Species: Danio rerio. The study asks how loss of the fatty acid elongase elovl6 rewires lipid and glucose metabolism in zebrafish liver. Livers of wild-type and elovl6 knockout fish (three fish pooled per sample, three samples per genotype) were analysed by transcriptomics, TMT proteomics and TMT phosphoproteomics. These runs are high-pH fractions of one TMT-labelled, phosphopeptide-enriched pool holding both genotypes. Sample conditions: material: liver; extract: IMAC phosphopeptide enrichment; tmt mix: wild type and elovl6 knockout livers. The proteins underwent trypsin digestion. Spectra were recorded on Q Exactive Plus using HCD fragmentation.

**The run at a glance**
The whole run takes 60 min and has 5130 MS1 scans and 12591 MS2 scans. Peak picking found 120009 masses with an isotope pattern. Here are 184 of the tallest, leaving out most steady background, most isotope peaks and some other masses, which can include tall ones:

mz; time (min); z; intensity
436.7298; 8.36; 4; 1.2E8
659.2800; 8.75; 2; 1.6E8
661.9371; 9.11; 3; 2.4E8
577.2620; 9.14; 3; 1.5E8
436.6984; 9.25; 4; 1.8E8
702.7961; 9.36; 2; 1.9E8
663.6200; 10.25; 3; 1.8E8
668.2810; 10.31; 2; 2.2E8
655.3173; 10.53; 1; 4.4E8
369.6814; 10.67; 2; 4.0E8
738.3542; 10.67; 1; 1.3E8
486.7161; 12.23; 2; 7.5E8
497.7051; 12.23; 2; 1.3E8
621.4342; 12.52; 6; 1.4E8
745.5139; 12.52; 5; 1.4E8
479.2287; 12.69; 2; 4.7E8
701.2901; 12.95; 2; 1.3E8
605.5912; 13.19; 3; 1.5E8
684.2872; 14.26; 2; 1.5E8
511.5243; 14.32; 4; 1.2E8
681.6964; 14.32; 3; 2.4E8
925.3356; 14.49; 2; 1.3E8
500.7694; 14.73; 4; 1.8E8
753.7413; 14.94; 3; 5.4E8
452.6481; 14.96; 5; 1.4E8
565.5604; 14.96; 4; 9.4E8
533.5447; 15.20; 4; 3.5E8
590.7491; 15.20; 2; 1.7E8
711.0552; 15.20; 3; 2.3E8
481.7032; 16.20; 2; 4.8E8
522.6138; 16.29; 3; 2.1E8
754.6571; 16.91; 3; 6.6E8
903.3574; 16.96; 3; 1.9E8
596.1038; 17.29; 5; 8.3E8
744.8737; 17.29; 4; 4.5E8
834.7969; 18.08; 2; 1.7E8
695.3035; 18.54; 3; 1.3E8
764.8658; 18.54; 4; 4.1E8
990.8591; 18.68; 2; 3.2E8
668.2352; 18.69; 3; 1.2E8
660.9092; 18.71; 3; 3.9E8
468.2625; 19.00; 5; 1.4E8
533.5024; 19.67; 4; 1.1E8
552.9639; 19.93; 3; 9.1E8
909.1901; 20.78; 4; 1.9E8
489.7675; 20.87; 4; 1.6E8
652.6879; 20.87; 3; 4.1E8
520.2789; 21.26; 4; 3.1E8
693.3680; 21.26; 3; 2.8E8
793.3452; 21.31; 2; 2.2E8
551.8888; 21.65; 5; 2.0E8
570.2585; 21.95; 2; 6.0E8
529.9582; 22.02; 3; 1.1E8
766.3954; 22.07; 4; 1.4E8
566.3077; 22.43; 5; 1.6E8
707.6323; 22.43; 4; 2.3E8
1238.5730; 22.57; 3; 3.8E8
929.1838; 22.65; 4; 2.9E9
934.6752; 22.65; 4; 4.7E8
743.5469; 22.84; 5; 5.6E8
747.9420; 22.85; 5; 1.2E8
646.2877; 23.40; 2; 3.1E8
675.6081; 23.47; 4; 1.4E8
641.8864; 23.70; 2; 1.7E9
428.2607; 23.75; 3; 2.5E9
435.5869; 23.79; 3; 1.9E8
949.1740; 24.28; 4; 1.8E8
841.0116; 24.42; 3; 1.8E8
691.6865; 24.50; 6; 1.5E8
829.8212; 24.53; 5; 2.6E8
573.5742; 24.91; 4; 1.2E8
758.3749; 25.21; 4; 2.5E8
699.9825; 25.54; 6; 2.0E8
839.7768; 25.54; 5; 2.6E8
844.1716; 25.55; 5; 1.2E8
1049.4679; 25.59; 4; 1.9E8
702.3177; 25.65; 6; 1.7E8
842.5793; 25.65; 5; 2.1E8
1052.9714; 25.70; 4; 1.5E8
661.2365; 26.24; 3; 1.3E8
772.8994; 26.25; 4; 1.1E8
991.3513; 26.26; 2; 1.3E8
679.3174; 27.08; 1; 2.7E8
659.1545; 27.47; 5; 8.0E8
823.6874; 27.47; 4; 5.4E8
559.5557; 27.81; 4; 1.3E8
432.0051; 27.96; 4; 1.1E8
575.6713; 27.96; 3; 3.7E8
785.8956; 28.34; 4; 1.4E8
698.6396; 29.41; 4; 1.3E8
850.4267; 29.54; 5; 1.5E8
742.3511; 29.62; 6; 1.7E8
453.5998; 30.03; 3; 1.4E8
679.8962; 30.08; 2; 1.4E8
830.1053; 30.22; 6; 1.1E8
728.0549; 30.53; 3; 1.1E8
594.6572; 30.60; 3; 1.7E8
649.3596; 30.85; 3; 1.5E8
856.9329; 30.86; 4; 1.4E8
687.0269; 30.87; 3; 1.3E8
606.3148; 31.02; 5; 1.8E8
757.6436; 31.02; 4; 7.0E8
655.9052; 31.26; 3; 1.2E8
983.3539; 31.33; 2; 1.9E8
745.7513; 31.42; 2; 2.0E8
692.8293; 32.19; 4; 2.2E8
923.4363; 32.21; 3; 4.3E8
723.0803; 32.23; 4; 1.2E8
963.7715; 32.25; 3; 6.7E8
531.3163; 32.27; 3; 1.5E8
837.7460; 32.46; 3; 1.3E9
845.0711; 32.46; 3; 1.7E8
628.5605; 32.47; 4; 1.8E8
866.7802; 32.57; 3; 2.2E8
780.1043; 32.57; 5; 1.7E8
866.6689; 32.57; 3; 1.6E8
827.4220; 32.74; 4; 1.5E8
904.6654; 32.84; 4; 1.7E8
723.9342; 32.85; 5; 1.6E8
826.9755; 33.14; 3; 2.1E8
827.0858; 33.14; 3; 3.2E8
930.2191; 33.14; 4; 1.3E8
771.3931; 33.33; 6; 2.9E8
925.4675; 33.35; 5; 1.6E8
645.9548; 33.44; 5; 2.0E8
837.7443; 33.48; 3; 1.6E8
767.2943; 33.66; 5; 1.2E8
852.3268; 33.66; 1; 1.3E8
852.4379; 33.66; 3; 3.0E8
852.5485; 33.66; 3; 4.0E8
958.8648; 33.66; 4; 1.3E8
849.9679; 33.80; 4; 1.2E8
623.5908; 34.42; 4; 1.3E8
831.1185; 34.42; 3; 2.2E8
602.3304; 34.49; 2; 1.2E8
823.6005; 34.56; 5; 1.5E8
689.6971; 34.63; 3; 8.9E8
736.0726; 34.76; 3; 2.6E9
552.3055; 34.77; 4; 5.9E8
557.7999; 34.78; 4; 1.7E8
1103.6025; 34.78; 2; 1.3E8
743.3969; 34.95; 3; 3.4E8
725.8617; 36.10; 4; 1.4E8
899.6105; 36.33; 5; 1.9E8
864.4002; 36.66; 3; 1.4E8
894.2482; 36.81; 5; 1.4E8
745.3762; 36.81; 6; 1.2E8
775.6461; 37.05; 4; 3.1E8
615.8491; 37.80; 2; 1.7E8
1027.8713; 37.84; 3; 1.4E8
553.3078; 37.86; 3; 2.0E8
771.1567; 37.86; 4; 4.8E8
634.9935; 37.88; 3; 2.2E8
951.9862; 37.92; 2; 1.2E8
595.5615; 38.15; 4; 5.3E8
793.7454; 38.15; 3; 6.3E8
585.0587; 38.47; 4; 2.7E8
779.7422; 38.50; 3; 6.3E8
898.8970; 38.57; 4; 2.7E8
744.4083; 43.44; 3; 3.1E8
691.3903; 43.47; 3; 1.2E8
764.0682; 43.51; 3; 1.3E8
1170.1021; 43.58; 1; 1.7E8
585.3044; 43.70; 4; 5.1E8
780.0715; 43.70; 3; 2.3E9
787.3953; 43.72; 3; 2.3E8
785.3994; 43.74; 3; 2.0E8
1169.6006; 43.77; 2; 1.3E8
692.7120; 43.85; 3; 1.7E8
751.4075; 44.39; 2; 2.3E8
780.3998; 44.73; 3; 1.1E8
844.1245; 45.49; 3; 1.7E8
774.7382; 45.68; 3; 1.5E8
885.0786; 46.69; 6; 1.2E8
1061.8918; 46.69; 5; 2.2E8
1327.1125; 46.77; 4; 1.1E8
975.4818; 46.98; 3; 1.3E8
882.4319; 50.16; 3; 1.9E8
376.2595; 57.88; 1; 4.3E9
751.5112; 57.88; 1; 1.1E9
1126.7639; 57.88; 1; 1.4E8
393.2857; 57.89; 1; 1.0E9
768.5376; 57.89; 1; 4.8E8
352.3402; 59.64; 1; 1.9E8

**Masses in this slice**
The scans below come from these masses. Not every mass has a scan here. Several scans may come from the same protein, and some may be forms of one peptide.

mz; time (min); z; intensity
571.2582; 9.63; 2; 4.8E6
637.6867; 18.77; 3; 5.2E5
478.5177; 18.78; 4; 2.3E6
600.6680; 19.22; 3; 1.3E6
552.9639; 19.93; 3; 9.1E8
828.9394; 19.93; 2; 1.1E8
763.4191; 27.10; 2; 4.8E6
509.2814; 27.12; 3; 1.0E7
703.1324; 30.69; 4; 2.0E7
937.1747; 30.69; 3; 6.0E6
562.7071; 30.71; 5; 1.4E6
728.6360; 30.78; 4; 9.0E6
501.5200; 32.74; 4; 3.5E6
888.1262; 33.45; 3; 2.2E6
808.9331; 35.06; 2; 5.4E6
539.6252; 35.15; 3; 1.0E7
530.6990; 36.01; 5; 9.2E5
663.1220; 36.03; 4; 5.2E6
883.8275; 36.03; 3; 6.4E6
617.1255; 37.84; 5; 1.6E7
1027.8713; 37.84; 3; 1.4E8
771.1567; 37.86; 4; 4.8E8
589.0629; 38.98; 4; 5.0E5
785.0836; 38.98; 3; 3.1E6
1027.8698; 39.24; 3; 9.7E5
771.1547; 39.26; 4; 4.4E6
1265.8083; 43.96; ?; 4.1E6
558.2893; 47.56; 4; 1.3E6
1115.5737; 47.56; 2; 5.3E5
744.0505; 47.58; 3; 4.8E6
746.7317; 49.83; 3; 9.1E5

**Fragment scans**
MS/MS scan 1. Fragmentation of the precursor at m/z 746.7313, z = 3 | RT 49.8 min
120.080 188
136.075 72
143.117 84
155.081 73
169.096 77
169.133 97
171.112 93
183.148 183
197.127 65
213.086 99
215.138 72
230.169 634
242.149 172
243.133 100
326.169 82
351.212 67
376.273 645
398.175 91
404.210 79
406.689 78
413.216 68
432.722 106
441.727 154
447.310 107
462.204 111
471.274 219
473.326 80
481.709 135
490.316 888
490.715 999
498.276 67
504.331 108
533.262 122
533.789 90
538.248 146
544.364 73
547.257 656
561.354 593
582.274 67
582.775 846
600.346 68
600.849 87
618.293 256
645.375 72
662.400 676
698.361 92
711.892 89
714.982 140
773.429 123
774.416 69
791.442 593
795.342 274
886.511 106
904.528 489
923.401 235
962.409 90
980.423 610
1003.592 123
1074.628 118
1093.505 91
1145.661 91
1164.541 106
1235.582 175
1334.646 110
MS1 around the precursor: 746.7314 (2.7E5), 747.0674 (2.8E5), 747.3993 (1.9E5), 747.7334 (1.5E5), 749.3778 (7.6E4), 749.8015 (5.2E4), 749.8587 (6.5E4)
First choice: (tmt)-ATS(ph)PEQGLAAVLETANK(tmt)
How sure: 0.90
Could also be: (tmt)-AT(ph)SPEQGLAAVLETANK(tmt) 0.10
The site of the modification is ambiguous.
From: Coiled-coil and C2 domain-containing protein 1B (cc2d1b, A0A0R4ILN1)
Fragment annotation, taking the likeliest candidate: internal GL-CO 143.117, internal GL 171.112, internal LE-CO 215.138, whole tag 230.169, internal GLA 242.149, internal LE 243.133, y1 376.273, b3-H3PO4 471.274, y2 490.316, y3 561.354, y4-NH3 645.375, y4 662.400, y5-H2O 773.429, y5-NH3 774.416, y5 791.442, b5 795.342, y6-H2O 886.511, y6 904.528, b6 923.401, b7-H2O 962.409, b7 980.423, y7 1003.592, y8 1074.628, b8 1093.505, y9 1145.661, b9 1164.541, b10 1235.582, b11 1334.646

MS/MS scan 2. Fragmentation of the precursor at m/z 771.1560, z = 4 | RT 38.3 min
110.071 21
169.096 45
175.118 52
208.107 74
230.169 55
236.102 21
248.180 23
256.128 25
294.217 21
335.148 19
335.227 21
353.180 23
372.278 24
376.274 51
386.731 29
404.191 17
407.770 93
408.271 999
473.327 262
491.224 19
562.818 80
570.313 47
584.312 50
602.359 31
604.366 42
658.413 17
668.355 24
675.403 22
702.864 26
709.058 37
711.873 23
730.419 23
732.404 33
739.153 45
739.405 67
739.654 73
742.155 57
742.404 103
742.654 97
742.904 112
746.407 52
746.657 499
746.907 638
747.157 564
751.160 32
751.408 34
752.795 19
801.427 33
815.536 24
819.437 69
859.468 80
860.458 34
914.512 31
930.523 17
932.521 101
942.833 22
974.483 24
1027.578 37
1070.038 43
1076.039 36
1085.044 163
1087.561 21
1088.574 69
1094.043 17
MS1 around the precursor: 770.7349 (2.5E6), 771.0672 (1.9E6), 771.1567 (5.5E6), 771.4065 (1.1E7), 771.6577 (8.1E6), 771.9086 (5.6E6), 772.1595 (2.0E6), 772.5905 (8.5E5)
First choice: (tmt)-K(tmt)LDPTQSSS(ph)RENLLDEQGSIGLR
How sure: 0.25
Could also be: (tmt)-K(tmt)LDPTQS(ph)SSRENLLDEQGSIGLR 0.20; (tmt)-K(tmt)LDPTQSS(ph)SRENLLDEQGSIGLR 0.20; (tmt)-K(tmt)LDPT(ph)QSSSRENLLDEQGSIGLR 0.20
The site of the modification is ambiguous.
From: Spectrin alpha chain, non-erythrocytic 1 (sptan1, A0A8M9PQF2)
Fragment annotation, taking the likeliest candidate: y1 175.118, whole tag 230.169, b1 2+ 294.217, b3 2+ 408.271, y6 602.359, y7 730.419, precursor-H3PO4 4+ 746.657, precursor-H3PO4 4+ iso1 746.907, precursor-H3PO4 4+ iso2 747.157, b3 815.536, y9 974.483, y20-H3PO4 2+ 1085.044, y10 1087.561

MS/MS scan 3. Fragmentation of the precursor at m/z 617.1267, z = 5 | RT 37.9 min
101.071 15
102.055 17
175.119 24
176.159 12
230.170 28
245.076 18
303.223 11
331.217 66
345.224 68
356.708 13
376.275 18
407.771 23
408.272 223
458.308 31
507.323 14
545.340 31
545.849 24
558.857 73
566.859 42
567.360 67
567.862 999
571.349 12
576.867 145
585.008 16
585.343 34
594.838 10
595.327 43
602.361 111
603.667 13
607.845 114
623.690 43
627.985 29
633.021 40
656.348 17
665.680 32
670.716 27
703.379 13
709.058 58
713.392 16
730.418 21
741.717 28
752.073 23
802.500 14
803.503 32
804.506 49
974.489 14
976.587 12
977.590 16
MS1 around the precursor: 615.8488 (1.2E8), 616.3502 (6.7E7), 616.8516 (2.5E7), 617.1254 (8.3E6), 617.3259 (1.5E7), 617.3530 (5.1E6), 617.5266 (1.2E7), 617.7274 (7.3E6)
First choice: (tmt)-K(tmt)LDPTQSSS(ph)RENLLDEQGSIGLR
How sure: 0.35
Could also be: (tmt)-K(tmt)LDPTQS(ph)SSRENLLDEQGSIGLR 0.30; (tmt)-K(tmt)LDPTQSS(ph)SRENLLDEQGSIGLR 0.30
The site of the modification is ambiguous.
From: Spectrin alpha chain, non-erythrocytic 1 (sptan1, A0A8M9PQF2)
Fragment annotation, taking the likeliest candidate: immonium Q 101.071, immonium E 102.055, y1 175.119, whole tag 230.170, y3 345.224, y7-H2O 2+ 356.708, b3 2+ 408.272, y4 458.308, b5 2+ 507.323, y5 545.340, b6 2+ 571.349, y6 602.361, b12 3+ 627.985, b13 3+ 665.680, b14 3+ 703.379, y7-NH3 713.392, y7 730.418, b15 3+ 741.717, y9 974.489

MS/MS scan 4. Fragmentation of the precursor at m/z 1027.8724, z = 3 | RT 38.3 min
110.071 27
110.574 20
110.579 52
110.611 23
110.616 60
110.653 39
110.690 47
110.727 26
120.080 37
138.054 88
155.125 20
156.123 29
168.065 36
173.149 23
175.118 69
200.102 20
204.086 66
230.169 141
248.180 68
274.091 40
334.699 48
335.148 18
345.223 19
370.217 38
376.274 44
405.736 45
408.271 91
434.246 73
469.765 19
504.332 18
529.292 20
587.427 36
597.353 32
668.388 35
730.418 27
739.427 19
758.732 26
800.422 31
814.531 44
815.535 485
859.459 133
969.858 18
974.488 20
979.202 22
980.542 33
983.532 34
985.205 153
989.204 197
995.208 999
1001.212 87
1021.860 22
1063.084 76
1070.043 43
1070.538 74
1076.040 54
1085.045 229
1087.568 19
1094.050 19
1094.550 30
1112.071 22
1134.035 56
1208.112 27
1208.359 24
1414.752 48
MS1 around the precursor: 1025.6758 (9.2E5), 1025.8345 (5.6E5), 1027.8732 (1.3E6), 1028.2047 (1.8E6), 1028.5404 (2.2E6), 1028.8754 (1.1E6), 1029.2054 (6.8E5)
First choice: (tmt)-K(tmt)LDPTQSSS(ph)RENLLDEQGSIGLR
How sure: 0.35
Could also be: (tmt)-K(tmt)LDPT(ph)QSSSRENLLDEQGSIGLR 0.15; (tmt)-K(tmt)LDPTQSS(ph)SRENLLDEQGSIGLR 0.15; (tmt)-K(tmt)LDPTQS(ph)SSRENLLDEQGSIGLR 0.15
The site of the modification is ambiguous.
From: Spectrin alpha chain, non-erythrocytic 1 (sptan1, A0A8M9PQF2)
Fragment annotation, taking the likeliest candidate: y1 175.118, whole tag 230.169, y3 345.223, b3 2+ 408.271, b1 587.427, y7 730.418, y14 2+ 800.422, b3 815.535, y8 859.459, y9 974.488, precursor-H3PO4 3+ 995.208, precursor-H2O 3+ 1021.860, b15-H3PO4 2+ 1063.084, y10-NH3 1070.538, y20-H3PO4 2+ 1085.045, y10 1087.568, b15 2+ 1112.071, y20 2+ 1134.035

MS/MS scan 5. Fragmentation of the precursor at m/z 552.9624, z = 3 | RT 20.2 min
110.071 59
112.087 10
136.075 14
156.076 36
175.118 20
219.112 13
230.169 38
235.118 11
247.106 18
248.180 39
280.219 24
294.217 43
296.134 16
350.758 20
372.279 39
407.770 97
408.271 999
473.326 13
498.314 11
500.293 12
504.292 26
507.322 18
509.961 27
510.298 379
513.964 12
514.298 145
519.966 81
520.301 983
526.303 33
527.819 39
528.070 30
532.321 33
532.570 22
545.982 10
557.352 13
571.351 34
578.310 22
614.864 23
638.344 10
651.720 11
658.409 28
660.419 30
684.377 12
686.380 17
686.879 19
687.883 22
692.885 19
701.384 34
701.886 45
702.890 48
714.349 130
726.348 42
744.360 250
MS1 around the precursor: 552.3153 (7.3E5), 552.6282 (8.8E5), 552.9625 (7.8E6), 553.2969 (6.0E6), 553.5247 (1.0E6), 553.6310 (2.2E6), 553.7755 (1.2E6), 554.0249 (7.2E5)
First choice: (tmt)-K(tmt)LDPTQSSS(ph)R
How sure: 0.40
Could also be: (tmt)-K(tmt)LDPTQSS(ph)SR 0.40; (tmt)-K(tmt)LDPTQS(ph)SSR 0.15
The site of the modification is ambiguous.
From: Spectrin alpha chain, non-erythrocytic 1 (sptan1, A0A8M9PQF2)
Fragment annotation, taking the likeliest candidate: immonium R-NH3 112.087, y1 175.118, whole tag 230.169, b1 2+ 294.217, b2 2+ 350.758, b3 2+ 408.271, b5-H2O 2+ 498.314, b5 2+ 507.322, precursor-H3PO4 3+ 520.301, b6 2+ 571.351, b7 2+ 614.864, y7-H3PO4 744.360

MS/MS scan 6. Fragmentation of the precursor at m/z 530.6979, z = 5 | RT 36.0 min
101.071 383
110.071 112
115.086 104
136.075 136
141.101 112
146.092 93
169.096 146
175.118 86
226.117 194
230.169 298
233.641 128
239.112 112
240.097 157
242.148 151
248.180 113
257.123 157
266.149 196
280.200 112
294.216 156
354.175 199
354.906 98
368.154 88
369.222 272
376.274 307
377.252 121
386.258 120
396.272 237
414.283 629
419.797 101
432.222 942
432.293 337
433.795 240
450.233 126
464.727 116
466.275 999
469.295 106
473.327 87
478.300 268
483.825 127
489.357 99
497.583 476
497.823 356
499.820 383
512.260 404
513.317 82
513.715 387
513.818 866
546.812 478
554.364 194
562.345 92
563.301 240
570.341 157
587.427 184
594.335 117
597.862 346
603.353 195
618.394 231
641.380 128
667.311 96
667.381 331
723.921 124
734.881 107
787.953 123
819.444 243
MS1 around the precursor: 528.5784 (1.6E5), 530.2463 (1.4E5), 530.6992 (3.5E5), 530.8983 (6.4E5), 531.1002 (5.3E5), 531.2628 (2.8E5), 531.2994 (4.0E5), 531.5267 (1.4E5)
First choice: (tmt)-K(tmt)PS(ph)LQLQLQQQPQQPPPR
How sure: 0.99
From: Unconventional myosin-XVIIIa isoform X14 (myo18ab, A0AB32T3Q9)
Fragment annotation: immonium Q 101.071, y1 175.118, whole tag 230.169, y4 2+ 233.641, b1 2+ 294.216, internal QQP 354.175, y3 369.222, b3-H3PO4 2+ 377.252, b4-H3PO4 2+ 433.795, y4 466.275, b5-H3PO4 2+ 497.823, b5 2+ 546.812, b6-H3PO4 2+ 554.364, b1 587.427, y5 594.335, b6 2+ 603.353, b7-H3PO4 2+ 618.394, b7 2+ 667.381, b8 2+ 723.921, b9 2+ 787.953, y7 819.444

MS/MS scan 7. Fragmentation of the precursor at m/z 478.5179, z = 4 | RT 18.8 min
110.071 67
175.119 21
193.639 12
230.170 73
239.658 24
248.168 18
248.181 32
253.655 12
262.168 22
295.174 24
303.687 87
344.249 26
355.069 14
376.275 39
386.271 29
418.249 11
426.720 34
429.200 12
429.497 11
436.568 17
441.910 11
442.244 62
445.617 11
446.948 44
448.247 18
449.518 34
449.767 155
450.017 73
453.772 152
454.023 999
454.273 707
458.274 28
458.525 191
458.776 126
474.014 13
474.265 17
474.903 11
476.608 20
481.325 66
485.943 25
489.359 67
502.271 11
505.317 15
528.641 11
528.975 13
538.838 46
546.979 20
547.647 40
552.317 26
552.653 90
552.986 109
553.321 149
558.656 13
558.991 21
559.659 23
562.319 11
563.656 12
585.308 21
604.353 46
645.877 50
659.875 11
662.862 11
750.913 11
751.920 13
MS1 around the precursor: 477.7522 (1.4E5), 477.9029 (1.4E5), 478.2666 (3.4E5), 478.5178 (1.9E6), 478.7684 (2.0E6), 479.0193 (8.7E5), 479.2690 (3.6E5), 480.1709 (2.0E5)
First choice: (tmt)-RHT(ph)MDK(tmt)DLK(tmt)
How sure: 0.99
From: non-specific serine/threonine protein kinase (wnk1b, A0A8M9PJN9)
Fragment annotation: immonium H 110.071, b1 2+ 193.639, whole tag 230.170, b2-NH3 2+ 253.655, b2 2+ 262.168, b3-H3PO4 2+ 303.687, y1 376.275, b1 386.271, b5-H3PO4 2+ 426.720, precursor-H3PO4 4+ 454.023, precursor-H3PO4 4+ iso1 454.273, precursor-H2O 4+ 474.014, precursor-NH3 4+ 474.265, b7 3+ 474.903, y4 2+ 481.325, y2 489.359, b2-H2O 505.317, y5 2+ 538.838, y6 2+ 604.353, y7-H3PO4 2+ 645.877, b7-H3PO4 2+ 662.862

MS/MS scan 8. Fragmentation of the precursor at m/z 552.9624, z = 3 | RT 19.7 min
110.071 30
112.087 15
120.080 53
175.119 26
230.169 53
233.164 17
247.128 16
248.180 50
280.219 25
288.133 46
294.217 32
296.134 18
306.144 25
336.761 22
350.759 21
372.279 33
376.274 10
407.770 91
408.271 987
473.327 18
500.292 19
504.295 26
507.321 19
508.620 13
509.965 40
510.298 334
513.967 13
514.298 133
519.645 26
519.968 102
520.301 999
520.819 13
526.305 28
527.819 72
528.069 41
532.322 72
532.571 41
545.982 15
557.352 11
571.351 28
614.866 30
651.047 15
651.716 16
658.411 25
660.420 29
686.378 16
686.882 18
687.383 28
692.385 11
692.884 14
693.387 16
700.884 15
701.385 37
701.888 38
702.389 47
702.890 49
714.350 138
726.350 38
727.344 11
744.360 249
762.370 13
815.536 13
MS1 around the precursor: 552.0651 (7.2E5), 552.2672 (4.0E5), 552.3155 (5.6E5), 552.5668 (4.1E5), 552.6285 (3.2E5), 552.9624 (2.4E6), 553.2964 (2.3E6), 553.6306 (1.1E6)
First choice: (tmt)-K(tmt)LDPTQSS(ph)SR
How sure: 0.45
Could also be: (tmt)-K(tmt)LDPTQSSS(ph)R 0.45; (tmt)-K(tmt)LDPTQS(ph)SSR 0.10
The site of the modification is ambiguous.
From: Spectrin alpha chain, non-erythrocytic 1 (sptan1, A0A8M9PQF2)
Fragment annotation, taking the likeliest candidate: immonium R-NH3 112.087, y1 175.119, whole tag 230.169, b1 2+ 294.217, b2 2+ 350.759, b3 2+ 408.271, b5 2+ 507.321, precursor-H3PO4 3+ 520.301, b6 2+ 571.351, b7 2+ 614.866, y7-H3PO4 744.360, b3 815.536

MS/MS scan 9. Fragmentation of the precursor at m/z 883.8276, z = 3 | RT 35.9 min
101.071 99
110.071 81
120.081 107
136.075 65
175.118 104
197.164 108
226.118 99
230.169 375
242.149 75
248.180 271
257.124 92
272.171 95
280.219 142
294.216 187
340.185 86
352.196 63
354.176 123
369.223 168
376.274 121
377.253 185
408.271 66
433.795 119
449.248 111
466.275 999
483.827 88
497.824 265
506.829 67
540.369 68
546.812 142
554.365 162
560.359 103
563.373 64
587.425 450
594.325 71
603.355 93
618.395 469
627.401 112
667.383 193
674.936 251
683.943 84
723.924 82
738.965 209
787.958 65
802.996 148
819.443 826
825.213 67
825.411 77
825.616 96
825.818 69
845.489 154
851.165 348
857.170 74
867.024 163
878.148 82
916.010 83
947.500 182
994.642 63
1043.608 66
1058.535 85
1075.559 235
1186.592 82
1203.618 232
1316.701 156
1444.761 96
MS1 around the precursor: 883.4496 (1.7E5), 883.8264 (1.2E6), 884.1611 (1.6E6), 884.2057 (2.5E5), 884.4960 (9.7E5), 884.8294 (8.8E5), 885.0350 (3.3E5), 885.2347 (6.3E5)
The same neutral mass as scan 6, at another charge and at about the same time. The peaks in common include scan 6's b6 2+, b7 2+, b8 2+, b9 2+, y1, y3, y4 and y7.
First choice: (tmt)-K(tmt)PS(ph)LQLQLQQQPQQPPPR
How sure: 0.99
From: Unconventional myosin-XVIIIa isoform X14 (myo18ab, A0AB32T3Q9)
Fragment annotation: immonium Q 101.071, y1 175.118, internal QP 226.118, whole tag 230.169, internal LQ 242.149, internal QQ 257.124, y2 272.171, b1 2+ 294.216, y3-NH3 352.196, internal QQP 354.176, y3 369.223, b3-H3PO4 2+ 377.253, b4-H3PO4 2+ 433.795, y4-NH3 449.248, y4 466.275, b5-H3PO4 2+ 497.824, b5 2+ 546.812, b6-H3PO4 2+ 554.365, b1 587.425, b6 2+ 603.355, b7-H3PO4 2+ 618.395, b7 2+ 667.383, b8-H3PO4 2+ 674.936, b8 2+ 723.924, b9-H3PO4 2+ 738.965, b9 2+ 787.958, b10-H3PO4 2+ 802.996, y7 819.443, precursor-H3PO4 3+ 851.165, b11-H3PO4 2+ 867.024, precursor-NH3 3+ 878.148, b11 2+ 916.010, y8 947.500, b5-H3PO4 994.642, b14-H3PO4 2+ 1043.608, y9-NH3 1058.535, y9 1075.559, y10-NH3 1186.592, y10 1203.618, y11 1316.701, y12 1444.761

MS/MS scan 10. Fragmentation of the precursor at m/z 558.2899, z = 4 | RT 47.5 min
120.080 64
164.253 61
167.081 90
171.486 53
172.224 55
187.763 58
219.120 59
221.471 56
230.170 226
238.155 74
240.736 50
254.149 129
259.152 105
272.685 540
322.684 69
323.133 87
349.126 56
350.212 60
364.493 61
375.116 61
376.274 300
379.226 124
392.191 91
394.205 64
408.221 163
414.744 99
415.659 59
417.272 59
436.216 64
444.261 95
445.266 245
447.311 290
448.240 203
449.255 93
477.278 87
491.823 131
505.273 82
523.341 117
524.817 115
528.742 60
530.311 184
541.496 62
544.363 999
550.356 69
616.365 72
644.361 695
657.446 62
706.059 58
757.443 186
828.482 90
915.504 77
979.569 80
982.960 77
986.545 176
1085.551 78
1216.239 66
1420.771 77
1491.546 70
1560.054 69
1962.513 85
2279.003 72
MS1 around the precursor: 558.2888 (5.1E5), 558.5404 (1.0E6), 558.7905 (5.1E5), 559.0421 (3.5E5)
First choice: (tmt)-MSPVLASAPS(ph)VGS(ph)IPAK(tmt)
How sure: 0.90
Could also be: (tmt)-MSPVLAS(ph)APS(ph)VGSIPAK(tmt) 0.05
The site of the modification is ambiguous.
From: Occludin (si:ch73-61d6.3, A0A8M1PUX9)
Fragment annotation, taking the likeliest candidate: whole tag 230.170, y3 2+ 272.685, y1 376.274, y2 447.311, b2 448.240, y3 544.363, a4 616.365, b4 644.361, y4 657.446, b5 757.443, b6 828.482, b7 915.504, b8 986.545

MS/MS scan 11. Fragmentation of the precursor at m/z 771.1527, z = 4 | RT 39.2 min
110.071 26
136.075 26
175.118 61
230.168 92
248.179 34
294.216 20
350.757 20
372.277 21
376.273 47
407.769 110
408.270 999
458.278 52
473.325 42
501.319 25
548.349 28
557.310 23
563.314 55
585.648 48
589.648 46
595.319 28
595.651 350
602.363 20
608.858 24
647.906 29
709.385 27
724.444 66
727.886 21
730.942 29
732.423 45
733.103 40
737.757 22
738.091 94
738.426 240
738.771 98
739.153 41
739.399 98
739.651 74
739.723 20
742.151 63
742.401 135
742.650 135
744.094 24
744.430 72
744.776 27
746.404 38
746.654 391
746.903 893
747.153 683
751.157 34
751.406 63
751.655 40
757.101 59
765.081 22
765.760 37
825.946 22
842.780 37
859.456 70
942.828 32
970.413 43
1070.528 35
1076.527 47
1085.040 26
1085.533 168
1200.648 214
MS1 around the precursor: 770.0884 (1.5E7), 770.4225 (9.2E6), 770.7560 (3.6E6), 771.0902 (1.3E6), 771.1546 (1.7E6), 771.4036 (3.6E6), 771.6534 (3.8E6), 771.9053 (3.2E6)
First choice: (tmt)-K(tmt)LDPTQSSS(ph)RENLLDEQGSIGLR
How sure: 0.30
Could also be: (tmt)-K(tmt)LDPTQS(ph)SSRENLLDEQGSIGLR 0.25; (tmt)-K(tmt)LDPTQSS(ph)SRENLLDEQGSIGLR 0.20; (tmt)-K(tmt)LDPT(ph)QSSSRENLLDEQGSIGLR 0.15
The site of the modification is ambiguous.
From: Spectrin alpha chain, non-erythrocytic 1 (sptan1, A0A8M9PQF2)
Fragment annotation, taking the likeliest candidate: y1 175.118, whole tag 230.168, b1 2+ 294.216, b2 2+ 350.757, b3 2+ 408.270, y6 602.363, precursor-H3PO4 4+ 746.654, precursor-H3PO4 4+ iso1 746.903, precursor-H3PO4 4+ iso2 747.153, y8 859.456, y20-H3PO4 2+ 1085.040, y11 1200.648

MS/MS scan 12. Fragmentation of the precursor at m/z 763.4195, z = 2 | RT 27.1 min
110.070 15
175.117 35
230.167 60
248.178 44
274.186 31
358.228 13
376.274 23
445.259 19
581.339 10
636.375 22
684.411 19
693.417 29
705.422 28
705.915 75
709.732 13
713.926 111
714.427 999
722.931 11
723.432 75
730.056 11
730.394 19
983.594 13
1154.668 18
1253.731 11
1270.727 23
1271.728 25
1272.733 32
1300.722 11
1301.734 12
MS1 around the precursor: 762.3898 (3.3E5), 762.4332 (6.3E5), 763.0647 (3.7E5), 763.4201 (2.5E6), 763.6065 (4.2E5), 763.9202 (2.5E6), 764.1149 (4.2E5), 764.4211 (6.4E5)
First choice: (tmt)-GASPWK(tmt)S(ph)VR
How sure: 0.98
From: Spectrin alpha chain, non-erythrocytic 1 (sptan1, A0A8M9PQF2)
Fragment annotation: y1 175.117, y2 274.186, b2 358.228, b3 445.259, precursor-H3PO4 2+ 714.427, y6-H3PO4 983.594, b7-H3PO4 1154.668, b8-H3PO4 1253.731

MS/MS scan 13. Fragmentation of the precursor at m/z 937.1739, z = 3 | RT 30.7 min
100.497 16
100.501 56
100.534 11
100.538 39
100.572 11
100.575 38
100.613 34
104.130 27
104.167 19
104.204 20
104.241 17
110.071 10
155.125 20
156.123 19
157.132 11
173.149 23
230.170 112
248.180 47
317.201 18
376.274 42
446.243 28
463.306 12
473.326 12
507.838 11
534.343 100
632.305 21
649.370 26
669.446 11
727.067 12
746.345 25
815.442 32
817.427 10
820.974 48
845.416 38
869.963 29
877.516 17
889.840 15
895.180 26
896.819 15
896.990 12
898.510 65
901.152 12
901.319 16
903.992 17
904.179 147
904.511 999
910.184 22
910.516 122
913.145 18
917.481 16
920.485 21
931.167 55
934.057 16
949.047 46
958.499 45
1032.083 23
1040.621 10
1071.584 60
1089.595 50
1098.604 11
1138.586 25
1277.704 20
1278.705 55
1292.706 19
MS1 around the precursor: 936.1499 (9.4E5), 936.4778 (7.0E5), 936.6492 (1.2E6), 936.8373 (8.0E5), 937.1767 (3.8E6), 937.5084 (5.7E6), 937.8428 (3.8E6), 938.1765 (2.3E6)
First choice: (tmt)-SEGENVILPGTGK(tmt)RPS(ph)DASK(tmt)
How sure: 0.98
From: Coatomer subunit delta (arcn1a, Q7ZW27)
Fragment annotation: whole tag 230.170, b1 317.201, y1 376.274, b2 446.243, y2 463.306, y3 534.343, b4 632.305, y4 649.370, b5 746.345, y6-H3PO4 815.442, a6 817.427, y12-H3PO4 2+ 820.974, b6 845.416, y12 2+ 869.963, y13-H3PO4 2+ 877.516, precursor-H3PO4 3+ 904.511, precursor-H2O 3+ 931.167, y14-H3PO4 2+ 934.057, b14 2+ 949.047, b7 958.499, b16-H3PO4 2+ 1032.083, y16-H3PO4 2+ 1040.621, b8 1071.584, y16 2+ 1089.595, b17 2+ 1138.586

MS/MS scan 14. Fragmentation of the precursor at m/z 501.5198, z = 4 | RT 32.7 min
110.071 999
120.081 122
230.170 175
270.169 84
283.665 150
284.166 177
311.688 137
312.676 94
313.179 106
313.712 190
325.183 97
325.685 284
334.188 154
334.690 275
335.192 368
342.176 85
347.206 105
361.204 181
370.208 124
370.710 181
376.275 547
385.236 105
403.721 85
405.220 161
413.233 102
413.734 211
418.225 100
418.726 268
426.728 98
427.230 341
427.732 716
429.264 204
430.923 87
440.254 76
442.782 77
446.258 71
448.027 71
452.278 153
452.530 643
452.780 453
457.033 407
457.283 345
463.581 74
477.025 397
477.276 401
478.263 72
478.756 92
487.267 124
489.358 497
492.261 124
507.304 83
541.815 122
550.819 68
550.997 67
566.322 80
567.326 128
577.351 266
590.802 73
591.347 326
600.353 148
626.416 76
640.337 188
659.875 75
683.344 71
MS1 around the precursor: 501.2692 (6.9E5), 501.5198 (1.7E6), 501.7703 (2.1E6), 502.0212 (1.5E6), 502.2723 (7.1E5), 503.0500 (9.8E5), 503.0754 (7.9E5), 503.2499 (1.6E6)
First choice: (tmt)-DK(tmt)S(ph)LES(ph)VHIK(tmt)
How sure: 0.75
Could also be: other 0.25
From: Bridge-like lipid transfer protein family member 1 (bltp1, A0A0R4IES7), if the peptide is right
Fragment annotation: immonium H 110.071, whole tag 230.170, y3 2+ 313.712, y1 376.275, b4-H3PO4 2+ 442.782, precursor-H3PO4 4+ 477.025, precursor-H3PO4 4+ iso1 477.276, y2 489.358, b5-H3PO4 2+ 507.304, b6-H3PO4 2+ 590.802, y3 626.416, b7-H3PO4 2+ 640.337

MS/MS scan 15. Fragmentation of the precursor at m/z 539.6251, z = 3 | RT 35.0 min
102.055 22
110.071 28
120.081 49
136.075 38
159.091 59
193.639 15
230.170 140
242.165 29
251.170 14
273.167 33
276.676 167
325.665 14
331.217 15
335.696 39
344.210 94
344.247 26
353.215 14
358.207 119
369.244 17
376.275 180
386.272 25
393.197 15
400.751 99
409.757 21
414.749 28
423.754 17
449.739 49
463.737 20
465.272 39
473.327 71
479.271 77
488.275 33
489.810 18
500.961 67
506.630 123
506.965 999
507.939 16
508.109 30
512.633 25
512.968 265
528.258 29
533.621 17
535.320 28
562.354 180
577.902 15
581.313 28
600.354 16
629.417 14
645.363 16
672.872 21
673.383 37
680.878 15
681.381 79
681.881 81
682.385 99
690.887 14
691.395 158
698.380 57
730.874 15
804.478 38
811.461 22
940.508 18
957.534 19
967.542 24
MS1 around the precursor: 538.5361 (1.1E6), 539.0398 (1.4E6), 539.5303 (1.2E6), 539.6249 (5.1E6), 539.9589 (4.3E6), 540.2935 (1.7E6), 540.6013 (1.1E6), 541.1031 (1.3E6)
First choice: (tmt)-RPS(ph)YLEWK(tmt)
How sure: 0.99
From: Protein FAM167A (fam167a, Q5RFZ7)
Fragment annotation: immonium E 102.055, immonium Y 136.075, immonium W 159.091, b1 2+ 193.639, whole tag 230.170, b2 2+ 242.165, y2-NH3 2+ 273.167, b3-H3PO4 2+ 276.676, b3 2+ 325.665, b4-H3PO4 2+ 358.207, y1 376.275, b1 386.272, b5-H3PO4 2+ 414.749, b5 2+ 463.737, b6-H3PO4 2+ 479.271, precursor-H3PO4 3+ 506.965, b6 2+ 528.258, precursor-H2O 3+ 533.621, y2 562.354, y3-H2O 673.383, y3 691.395, y4 804.478, b6-H3PO4 957.534, y5 967.542

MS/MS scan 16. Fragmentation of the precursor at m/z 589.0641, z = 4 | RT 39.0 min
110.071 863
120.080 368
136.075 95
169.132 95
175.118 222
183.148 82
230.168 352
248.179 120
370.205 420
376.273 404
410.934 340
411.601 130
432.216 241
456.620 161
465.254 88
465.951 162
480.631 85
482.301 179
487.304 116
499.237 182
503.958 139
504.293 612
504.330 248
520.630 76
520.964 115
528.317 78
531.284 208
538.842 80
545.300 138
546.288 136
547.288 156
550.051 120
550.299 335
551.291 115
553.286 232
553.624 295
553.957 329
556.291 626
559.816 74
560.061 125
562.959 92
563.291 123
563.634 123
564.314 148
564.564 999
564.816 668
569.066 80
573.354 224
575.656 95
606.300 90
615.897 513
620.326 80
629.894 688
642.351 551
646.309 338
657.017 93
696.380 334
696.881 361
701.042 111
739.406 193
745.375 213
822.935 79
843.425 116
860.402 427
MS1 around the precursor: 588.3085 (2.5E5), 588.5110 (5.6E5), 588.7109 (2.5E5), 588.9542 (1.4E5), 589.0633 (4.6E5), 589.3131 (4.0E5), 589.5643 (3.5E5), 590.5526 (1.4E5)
First choice: (tmt)-QFTK(tmt)IS(ph)LHDVDENIR
How sure: 0.98
From: AMP deaminase 3b isoform X1 (ampd3b, A0AC58HSV6)
Fragment annotation: immonium H 110.071, immonium F 120.080, y1 175.118, whole tag 230.168, b4 2+ 482.301, y8 2+ 499.237, y4 531.284, b5 2+ 538.842, precursor-H3PO4 4+ 564.564, precursor-H3PO4 4+ iso1 564.816, b6-H3PO4 2+ 573.354, b7-H3PO4 2+ 629.894, y5 646.309, y6 745.375, y7 860.402

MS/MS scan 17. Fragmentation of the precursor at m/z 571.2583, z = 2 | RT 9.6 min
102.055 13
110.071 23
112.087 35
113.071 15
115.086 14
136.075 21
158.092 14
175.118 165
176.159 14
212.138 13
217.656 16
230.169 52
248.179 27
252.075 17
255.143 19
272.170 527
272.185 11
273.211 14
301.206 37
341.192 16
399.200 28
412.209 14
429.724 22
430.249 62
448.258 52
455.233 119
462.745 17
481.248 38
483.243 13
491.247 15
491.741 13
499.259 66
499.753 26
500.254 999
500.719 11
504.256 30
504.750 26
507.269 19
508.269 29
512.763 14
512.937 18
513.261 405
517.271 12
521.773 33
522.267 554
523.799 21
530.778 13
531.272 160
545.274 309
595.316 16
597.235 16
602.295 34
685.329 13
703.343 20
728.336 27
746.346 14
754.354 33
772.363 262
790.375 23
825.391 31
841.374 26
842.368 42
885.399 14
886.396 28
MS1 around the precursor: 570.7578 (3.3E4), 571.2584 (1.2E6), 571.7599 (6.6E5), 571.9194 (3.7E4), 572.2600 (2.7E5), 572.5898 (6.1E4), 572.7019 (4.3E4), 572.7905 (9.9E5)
First choice: (tmt)-AEDS(ph)SARP
How sure: 0.60
Could also be: (tmt)-AEDSS(ph)ARP 0.35
The site of the modification is ambiguous.
From: Dual specificity protein phosphatase 16 (dusp16, F1RDV6)
Fragment annotation, taking the likeliest candidate: immonium E 102.055, immonium R-NH3 112.087, whole tag 230.169, y2-NH3 255.143, y2 272.170, a1 273.211, b1 301.206, b2 430.249, y5-H3PO4 499.259, precursor-H3PO4 2+ 522.267, b3 545.274, y5 597.235, b6-H3PO4 772.363

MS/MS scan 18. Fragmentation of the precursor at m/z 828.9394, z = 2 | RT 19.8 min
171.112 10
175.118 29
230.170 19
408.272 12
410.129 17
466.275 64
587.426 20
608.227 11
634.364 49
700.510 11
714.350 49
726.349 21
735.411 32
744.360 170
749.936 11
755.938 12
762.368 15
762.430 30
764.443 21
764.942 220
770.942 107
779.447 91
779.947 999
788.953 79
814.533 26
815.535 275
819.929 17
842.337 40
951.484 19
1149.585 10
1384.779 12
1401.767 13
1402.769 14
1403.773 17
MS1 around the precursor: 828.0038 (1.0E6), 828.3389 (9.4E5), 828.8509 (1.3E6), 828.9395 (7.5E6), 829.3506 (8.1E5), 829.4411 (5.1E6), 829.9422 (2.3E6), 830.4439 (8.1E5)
First choice: (tmt)-K(tmt)LDPTQS(ph)SSR
How sure: 0.30
Could also be: (tmt)-K(tmt)LDPTQSS(ph)SR 0.25; (tmt)-K(tmt)LDPTQSSS(ph)R 0.20; (tmt)-K(tmt)LDPT(ph)QSSSR 0.15
The site of the modification is ambiguous.
From: Spectrin alpha chain, non-erythrocytic 1 (sptan1, A0A8M9PQF2)
Fragment annotation, taking the likeliest candidate: y1 175.118, whole tag 230.170, b1 587.426, b2 700.510, y7-H3PO4 744.360, precursor-H3PO4 2+ 779.947, b3 815.535, precursor-H2O 2+ 819.929, y7 842.337, b9-H3PO4 1384.779

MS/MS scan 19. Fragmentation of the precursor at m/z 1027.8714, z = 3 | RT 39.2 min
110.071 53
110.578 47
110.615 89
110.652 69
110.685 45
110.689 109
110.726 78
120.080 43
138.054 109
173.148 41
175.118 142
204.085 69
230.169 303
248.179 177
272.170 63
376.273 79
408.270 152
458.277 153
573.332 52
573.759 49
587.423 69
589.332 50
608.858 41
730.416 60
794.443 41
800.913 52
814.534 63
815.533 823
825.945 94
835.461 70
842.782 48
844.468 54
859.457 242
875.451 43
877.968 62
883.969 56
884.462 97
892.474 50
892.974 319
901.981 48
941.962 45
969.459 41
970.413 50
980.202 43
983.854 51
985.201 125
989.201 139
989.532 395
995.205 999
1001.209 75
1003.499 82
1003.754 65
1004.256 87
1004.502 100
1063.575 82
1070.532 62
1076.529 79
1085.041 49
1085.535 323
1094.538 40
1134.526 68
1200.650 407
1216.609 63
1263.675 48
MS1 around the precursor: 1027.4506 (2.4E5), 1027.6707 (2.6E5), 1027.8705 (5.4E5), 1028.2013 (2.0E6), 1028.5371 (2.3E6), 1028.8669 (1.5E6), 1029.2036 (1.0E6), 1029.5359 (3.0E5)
First choice: (tmt)-K(tmt)LDPTQSSS(ph)RENLLDEQGSIGLR
How sure: 0.30
Could also be: (tmt)-K(tmt)LDPTQSS(ph)SRENLLDEQGSIGLR 0.20; (tmt)-K(tmt)LDPTQS(ph)SSRENLLDEQGSIGLR 0.20; (tmt)-K(tmt)LDPT(ph)QSSSRENLLDEQGSIGLR 0.20
The site of the modification is ambiguous.
From: Spectrin alpha chain, non-erythrocytic 1 (sptan1, A0A8M9PQF2)
Fragment annotation, taking the likeliest candidate: y1 175.118, whole tag 230.169, b3 2+ 408.270, b1 587.423, y7 730.416, b3 815.533, b11-H3PO4 2+ 835.461, y8 859.457, b11-H2O 2+ 875.451, b12-H3PO4 2+ 892.474, precursor-H3PO4 3+ 995.205, y10-NH3 1070.532, y20-H3PO4 2+ 1085.041, y11 1200.650

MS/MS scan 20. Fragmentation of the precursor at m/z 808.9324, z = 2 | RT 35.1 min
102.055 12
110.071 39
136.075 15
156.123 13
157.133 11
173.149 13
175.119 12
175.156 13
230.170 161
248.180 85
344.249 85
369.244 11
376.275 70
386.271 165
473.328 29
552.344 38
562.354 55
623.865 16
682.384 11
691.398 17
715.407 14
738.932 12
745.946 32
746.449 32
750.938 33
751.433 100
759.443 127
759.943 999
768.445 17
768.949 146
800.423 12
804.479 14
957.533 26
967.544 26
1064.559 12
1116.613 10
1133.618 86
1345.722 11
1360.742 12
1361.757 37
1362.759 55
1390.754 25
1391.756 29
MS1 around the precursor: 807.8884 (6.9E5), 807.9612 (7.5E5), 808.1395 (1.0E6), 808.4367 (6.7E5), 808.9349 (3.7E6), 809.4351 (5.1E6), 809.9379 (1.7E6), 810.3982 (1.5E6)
Same neutral mass as scan 15, at another charge and at about the same time. The peaks in common include scan 15's b1, y1, y2, y3, y4 and y5.
First choice: (tmt)-RPS(ph)YLEWK(tmt)
How sure: 0.99
From: Protein FAM167A (fam167a, Q5RFZ7)
Fragment annotation: immonium E 102.055, immonium Y 136.075, whole tag 230.170, y1 376.275, b1 386.271, b3-H3PO4 552.344, y2 562.354, y3 691.398, b4-H3PO4 715.407, precursor-H3PO4 2+ 759.943, precursor-NH3 2+ 800.423, y4 804.479, b6-H3PO4 957.533, y5 967.544, y7-H3PO4 1133.618

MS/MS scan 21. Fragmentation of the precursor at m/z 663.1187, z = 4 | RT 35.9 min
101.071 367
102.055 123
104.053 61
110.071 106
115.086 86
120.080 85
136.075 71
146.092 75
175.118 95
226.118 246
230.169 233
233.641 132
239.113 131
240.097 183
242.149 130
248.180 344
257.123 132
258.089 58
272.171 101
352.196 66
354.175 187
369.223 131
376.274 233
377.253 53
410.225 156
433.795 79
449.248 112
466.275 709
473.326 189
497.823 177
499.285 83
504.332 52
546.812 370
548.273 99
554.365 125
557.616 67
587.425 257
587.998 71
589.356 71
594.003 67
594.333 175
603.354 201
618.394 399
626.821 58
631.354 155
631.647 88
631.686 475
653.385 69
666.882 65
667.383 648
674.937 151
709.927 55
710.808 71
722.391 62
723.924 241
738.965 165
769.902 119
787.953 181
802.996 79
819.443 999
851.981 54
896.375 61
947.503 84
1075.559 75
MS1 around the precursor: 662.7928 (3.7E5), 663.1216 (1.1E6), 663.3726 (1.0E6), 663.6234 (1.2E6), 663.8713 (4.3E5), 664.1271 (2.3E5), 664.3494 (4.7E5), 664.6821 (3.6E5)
The same neutral mass as scan 6, in a different charge state and at about the same time. The peaks in common include that scan's b8 2+, b9 2+, y1, y3, y4, y4 2+, y5 and y7.
First choice: (tmt)-K(tmt)PS(ph)LQLQLQQQPQQPPPR
How sure: 0.99
From: Unconventional myosin-XVIIIa isoform X14 (myo18ab, A0AB32T3Q9)
Fragment annotation: immonium Q 101.071, y1 175.118, internal QP 226.118, whole tag 230.169, y4 2+ 233.641, internal LQ 242.149, internal QQ 257.123, y2 272.171, y3-NH3 352.196, internal QQP 354.175, y3 369.223, b3-H3PO4 2+ 377.253, y7 2+ 410.225, b4-H3PO4 2+ 433.795, y4-NH3 449.248, y4 466.275, b5-H3PO4 2+ 497.823, b5 2+ 546.812, b6-H3PO4 2+ 554.365, b1 587.425, y5 594.333, b6 2+ 603.354, b7-H3PO4 2+ 618.394, b7 2+ 667.383, b8-H3PO4 2+ 674.937, y6 722.391, b8 2+ 723.924, b9-H3PO4 2+ 738.965, b9 2+ 787.953, b10-H3PO4 2+ 802.996, y7 819.443, b10 2+ 851.981, y8 947.503, y9 1075.559

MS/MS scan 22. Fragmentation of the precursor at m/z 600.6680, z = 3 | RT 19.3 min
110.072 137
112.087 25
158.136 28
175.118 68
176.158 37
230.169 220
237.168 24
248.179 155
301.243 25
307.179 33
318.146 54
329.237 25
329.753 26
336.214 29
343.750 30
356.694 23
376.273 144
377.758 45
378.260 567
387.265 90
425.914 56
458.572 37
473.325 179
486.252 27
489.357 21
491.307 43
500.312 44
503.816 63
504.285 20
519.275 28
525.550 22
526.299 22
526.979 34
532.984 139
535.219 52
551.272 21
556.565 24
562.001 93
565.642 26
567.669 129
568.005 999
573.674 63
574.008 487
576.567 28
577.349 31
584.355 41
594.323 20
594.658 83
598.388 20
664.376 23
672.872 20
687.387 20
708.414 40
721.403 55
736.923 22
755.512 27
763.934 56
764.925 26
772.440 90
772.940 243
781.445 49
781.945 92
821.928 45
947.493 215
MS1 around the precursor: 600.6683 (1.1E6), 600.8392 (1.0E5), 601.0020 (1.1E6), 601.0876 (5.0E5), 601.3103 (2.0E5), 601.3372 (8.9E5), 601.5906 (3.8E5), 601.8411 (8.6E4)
First choice: (tmt)-VK(tmt)S(ph)PEGSSNK(tmt)
How sure: 0.99
From: Histone-lysine N-methyltransferase NSD3 isoform X1 (nsd3, A0AC58GLW5)
Fragment annotation: whole tag 230.169, a1 301.243, b1 329.237, b2 2+ 343.750, y1 376.273, b3-H3PO4 2+ 378.260, b5-H3PO4 2+ 491.307, precursor-H3PO4 3+ 568.005, y3 577.349, precursor-H2O 3+ 594.658, y4 664.376, y9-H3PO4 2+ 687.387, y5 721.403, b3-H3PO4 755.512, y7 947.493

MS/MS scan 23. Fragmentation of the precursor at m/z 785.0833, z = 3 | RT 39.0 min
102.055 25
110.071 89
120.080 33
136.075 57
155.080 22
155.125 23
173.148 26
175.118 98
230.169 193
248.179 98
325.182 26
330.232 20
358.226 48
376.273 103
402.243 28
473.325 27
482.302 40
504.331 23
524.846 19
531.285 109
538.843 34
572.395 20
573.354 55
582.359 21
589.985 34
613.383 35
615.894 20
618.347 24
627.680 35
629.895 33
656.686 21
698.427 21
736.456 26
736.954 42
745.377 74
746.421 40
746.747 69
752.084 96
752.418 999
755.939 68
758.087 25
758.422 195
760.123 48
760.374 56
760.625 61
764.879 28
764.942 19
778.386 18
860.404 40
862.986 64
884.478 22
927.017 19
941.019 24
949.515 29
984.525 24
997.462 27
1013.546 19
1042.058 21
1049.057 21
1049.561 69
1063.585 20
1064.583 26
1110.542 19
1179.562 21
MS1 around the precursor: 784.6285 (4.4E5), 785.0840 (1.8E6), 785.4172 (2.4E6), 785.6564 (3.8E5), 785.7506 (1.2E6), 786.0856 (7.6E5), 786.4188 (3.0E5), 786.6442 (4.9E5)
Same neutral mass as scan 16, in a different charge state and at about the same time. Recurring here: scan 16's b4 2+, b5 2+, y1, y4, y6 and y7.
First choice: (tmt)-QFTK(tmt)IS(ph)LHDVDENIR
How sure: 0.99
From: AMP deaminase 3b isoform X1 (ampd3b, A0AC58HSV6)
Fragment annotation: immonium E 102.055, immonium H 110.071, immonium F 120.080, y1 175.118, whole tag 230.169, a1 330.232, b1 358.226, y3 402.243, b4 2+ 482.302, y4 531.285, b5 2+ 538.843, internal TK(tmt)I 572.395, b6-H3PO4 2+ 573.354, b7-H3PO4 2+ 629.895, b8-H3PO4 2+ 698.427, y6 745.377, precursor-H3PO4 3+ 752.418, b9-H3PO4 2+ 755.939, y7 860.404, b11-H3PO4 2+ 862.986, y14-H3PO4 2+ 949.515, b13-H3PO4 2+ 984.525, y8 997.462, y9 1110.542, y10-H3PO4 1179.562

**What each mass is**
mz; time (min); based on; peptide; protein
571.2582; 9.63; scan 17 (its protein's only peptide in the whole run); (tmt)-AEDS(ph)SARP (site uncertain); dusp16 (rests on one peptide)
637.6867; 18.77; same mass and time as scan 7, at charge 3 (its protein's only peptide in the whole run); (tmt)-RHT(ph)MDK(tmt)DLK(tmt); wnk1b (rests on one peptide)
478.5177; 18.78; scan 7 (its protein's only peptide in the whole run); (tmt)-RHT(ph)MDK(tmt)DLK(tmt); wnk1b (rests on one peptide)
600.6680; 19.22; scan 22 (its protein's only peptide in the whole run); (tmt)-VK(tmt)S(ph)PEGSSNK(tmt); nsd3 (rests on one peptide)
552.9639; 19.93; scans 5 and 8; (tmt)-K(tmt)LDPTQSS(ph)SR (site uncertain); sptan1
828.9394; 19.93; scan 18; (tmt)-K(tmt)LDPTQS(ph)SSR (site uncertain); sptan1
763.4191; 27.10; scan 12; (tmt)-GASPWK(tmt)S(ph)VR; sptan1
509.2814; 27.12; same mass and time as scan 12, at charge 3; (tmt)-GASPWK(tmt)S(ph)VR; sptan1
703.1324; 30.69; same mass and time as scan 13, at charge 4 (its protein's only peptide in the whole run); (tmt)-SEGENVILPGTGK(tmt)RPS(ph)DASK(tmt); arcn1a (rests on one peptide)
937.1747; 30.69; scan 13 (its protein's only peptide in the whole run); (tmt)-SEGENVILPGTGK(tmt)RPS(ph)DASK(tmt); arcn1a (rests on one peptide)
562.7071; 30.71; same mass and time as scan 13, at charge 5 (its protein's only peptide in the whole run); (tmt)-SEGENVILPGTGK(tmt)RPS(ph)DASK(tmt); arcn1a (rests on one peptide)
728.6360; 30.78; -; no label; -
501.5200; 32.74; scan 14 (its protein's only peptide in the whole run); (tmt)-DK(tmt)S(ph)LES(ph)VHIK(tmt) (uncertain); bltp1, if the peptide is right (rests on one peptide)
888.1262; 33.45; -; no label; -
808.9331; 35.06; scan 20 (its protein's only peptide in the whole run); (tmt)-RPS(ph)YLEWK(tmt); fam167a (rests on one peptide)
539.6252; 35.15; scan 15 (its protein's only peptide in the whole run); (tmt)-RPS(ph)YLEWK(tmt); fam167a (rests on one peptide)
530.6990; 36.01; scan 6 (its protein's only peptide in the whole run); (tmt)-K(tmt)PS(ph)LQLQLQQQPQQPPPR; myo18ab (rests on one peptide)
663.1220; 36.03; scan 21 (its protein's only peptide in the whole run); (tmt)-K(tmt)PS(ph)LQLQLQQQPQQPPPR; myo18ab (rests on one peptide)
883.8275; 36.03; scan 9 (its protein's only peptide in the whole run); (tmt)-K(tmt)PS(ph)LQLQLQQQPQQPPPR; myo18ab (rests on one peptide)
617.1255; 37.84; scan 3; (tmt)-K(tmt)LDPTQSSS(ph)RENLLDEQGSIGLR (site uncertain); sptan1
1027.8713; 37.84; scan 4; (tmt)-K(tmt)LDPTQSSS(ph)RENLLDEQGSIGLR (site uncertain); sptan1
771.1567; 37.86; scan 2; (tmt)-K(tmt)LDPTQSSS(ph)RENLLDEQGSIGLR (site uncertain); sptan1
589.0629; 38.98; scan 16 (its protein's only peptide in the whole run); (tmt)-QFTK(tmt)IS(ph)LHDVDENIR; ampd3b (rests on one peptide)
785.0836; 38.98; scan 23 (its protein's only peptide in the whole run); (tmt)-QFTK(tmt)IS(ph)LHDVDENIR; ampd3b (rests on one peptide)
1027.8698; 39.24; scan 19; (tmt)-K(tmt)LDPTQSSS(ph)RENLLDEQGSIGLR (site uncertain); sptan1
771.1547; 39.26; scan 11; (tmt)-K(tmt)LDPTQSSS(ph)RENLLDEQGSIGLR (site uncertain); sptan1
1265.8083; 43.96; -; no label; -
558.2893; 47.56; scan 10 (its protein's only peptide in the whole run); (tmt)-MSPVLASAPS(ph)VGS(ph)IPAK(tmt) (site uncertain); si:ch73-61d6.3 (rests on one peptide)
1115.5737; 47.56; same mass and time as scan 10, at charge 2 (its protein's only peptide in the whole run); (tmt)-MSPVLASAPS(ph)VGS(ph)IPAK(tmt) (site uncertain); si:ch73-61d6.3 (rests on one peptide)
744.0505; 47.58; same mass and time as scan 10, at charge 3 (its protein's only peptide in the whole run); (tmt)-MSPVLASAPS(ph)VGS(ph)IPAK(tmt) (site uncertain); si:ch73-61d6.3 (rests on one peptide)
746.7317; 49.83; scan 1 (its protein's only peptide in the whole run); (tmt)-ATS(ph)PEQGLAAVLETANK(tmt) (site uncertain); cc2d1b (rests on one peptide)

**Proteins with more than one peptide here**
- Scans 2, 3, 4, 5, 8, 11, 12, 18 and 19: 3 peptides of Spectrin alpha chain, non-erythrocytic 1 (sptan1, A0A8M9PQF2). These scans cover residues 1023-1045 and 1191-1199 of its 2501 residues.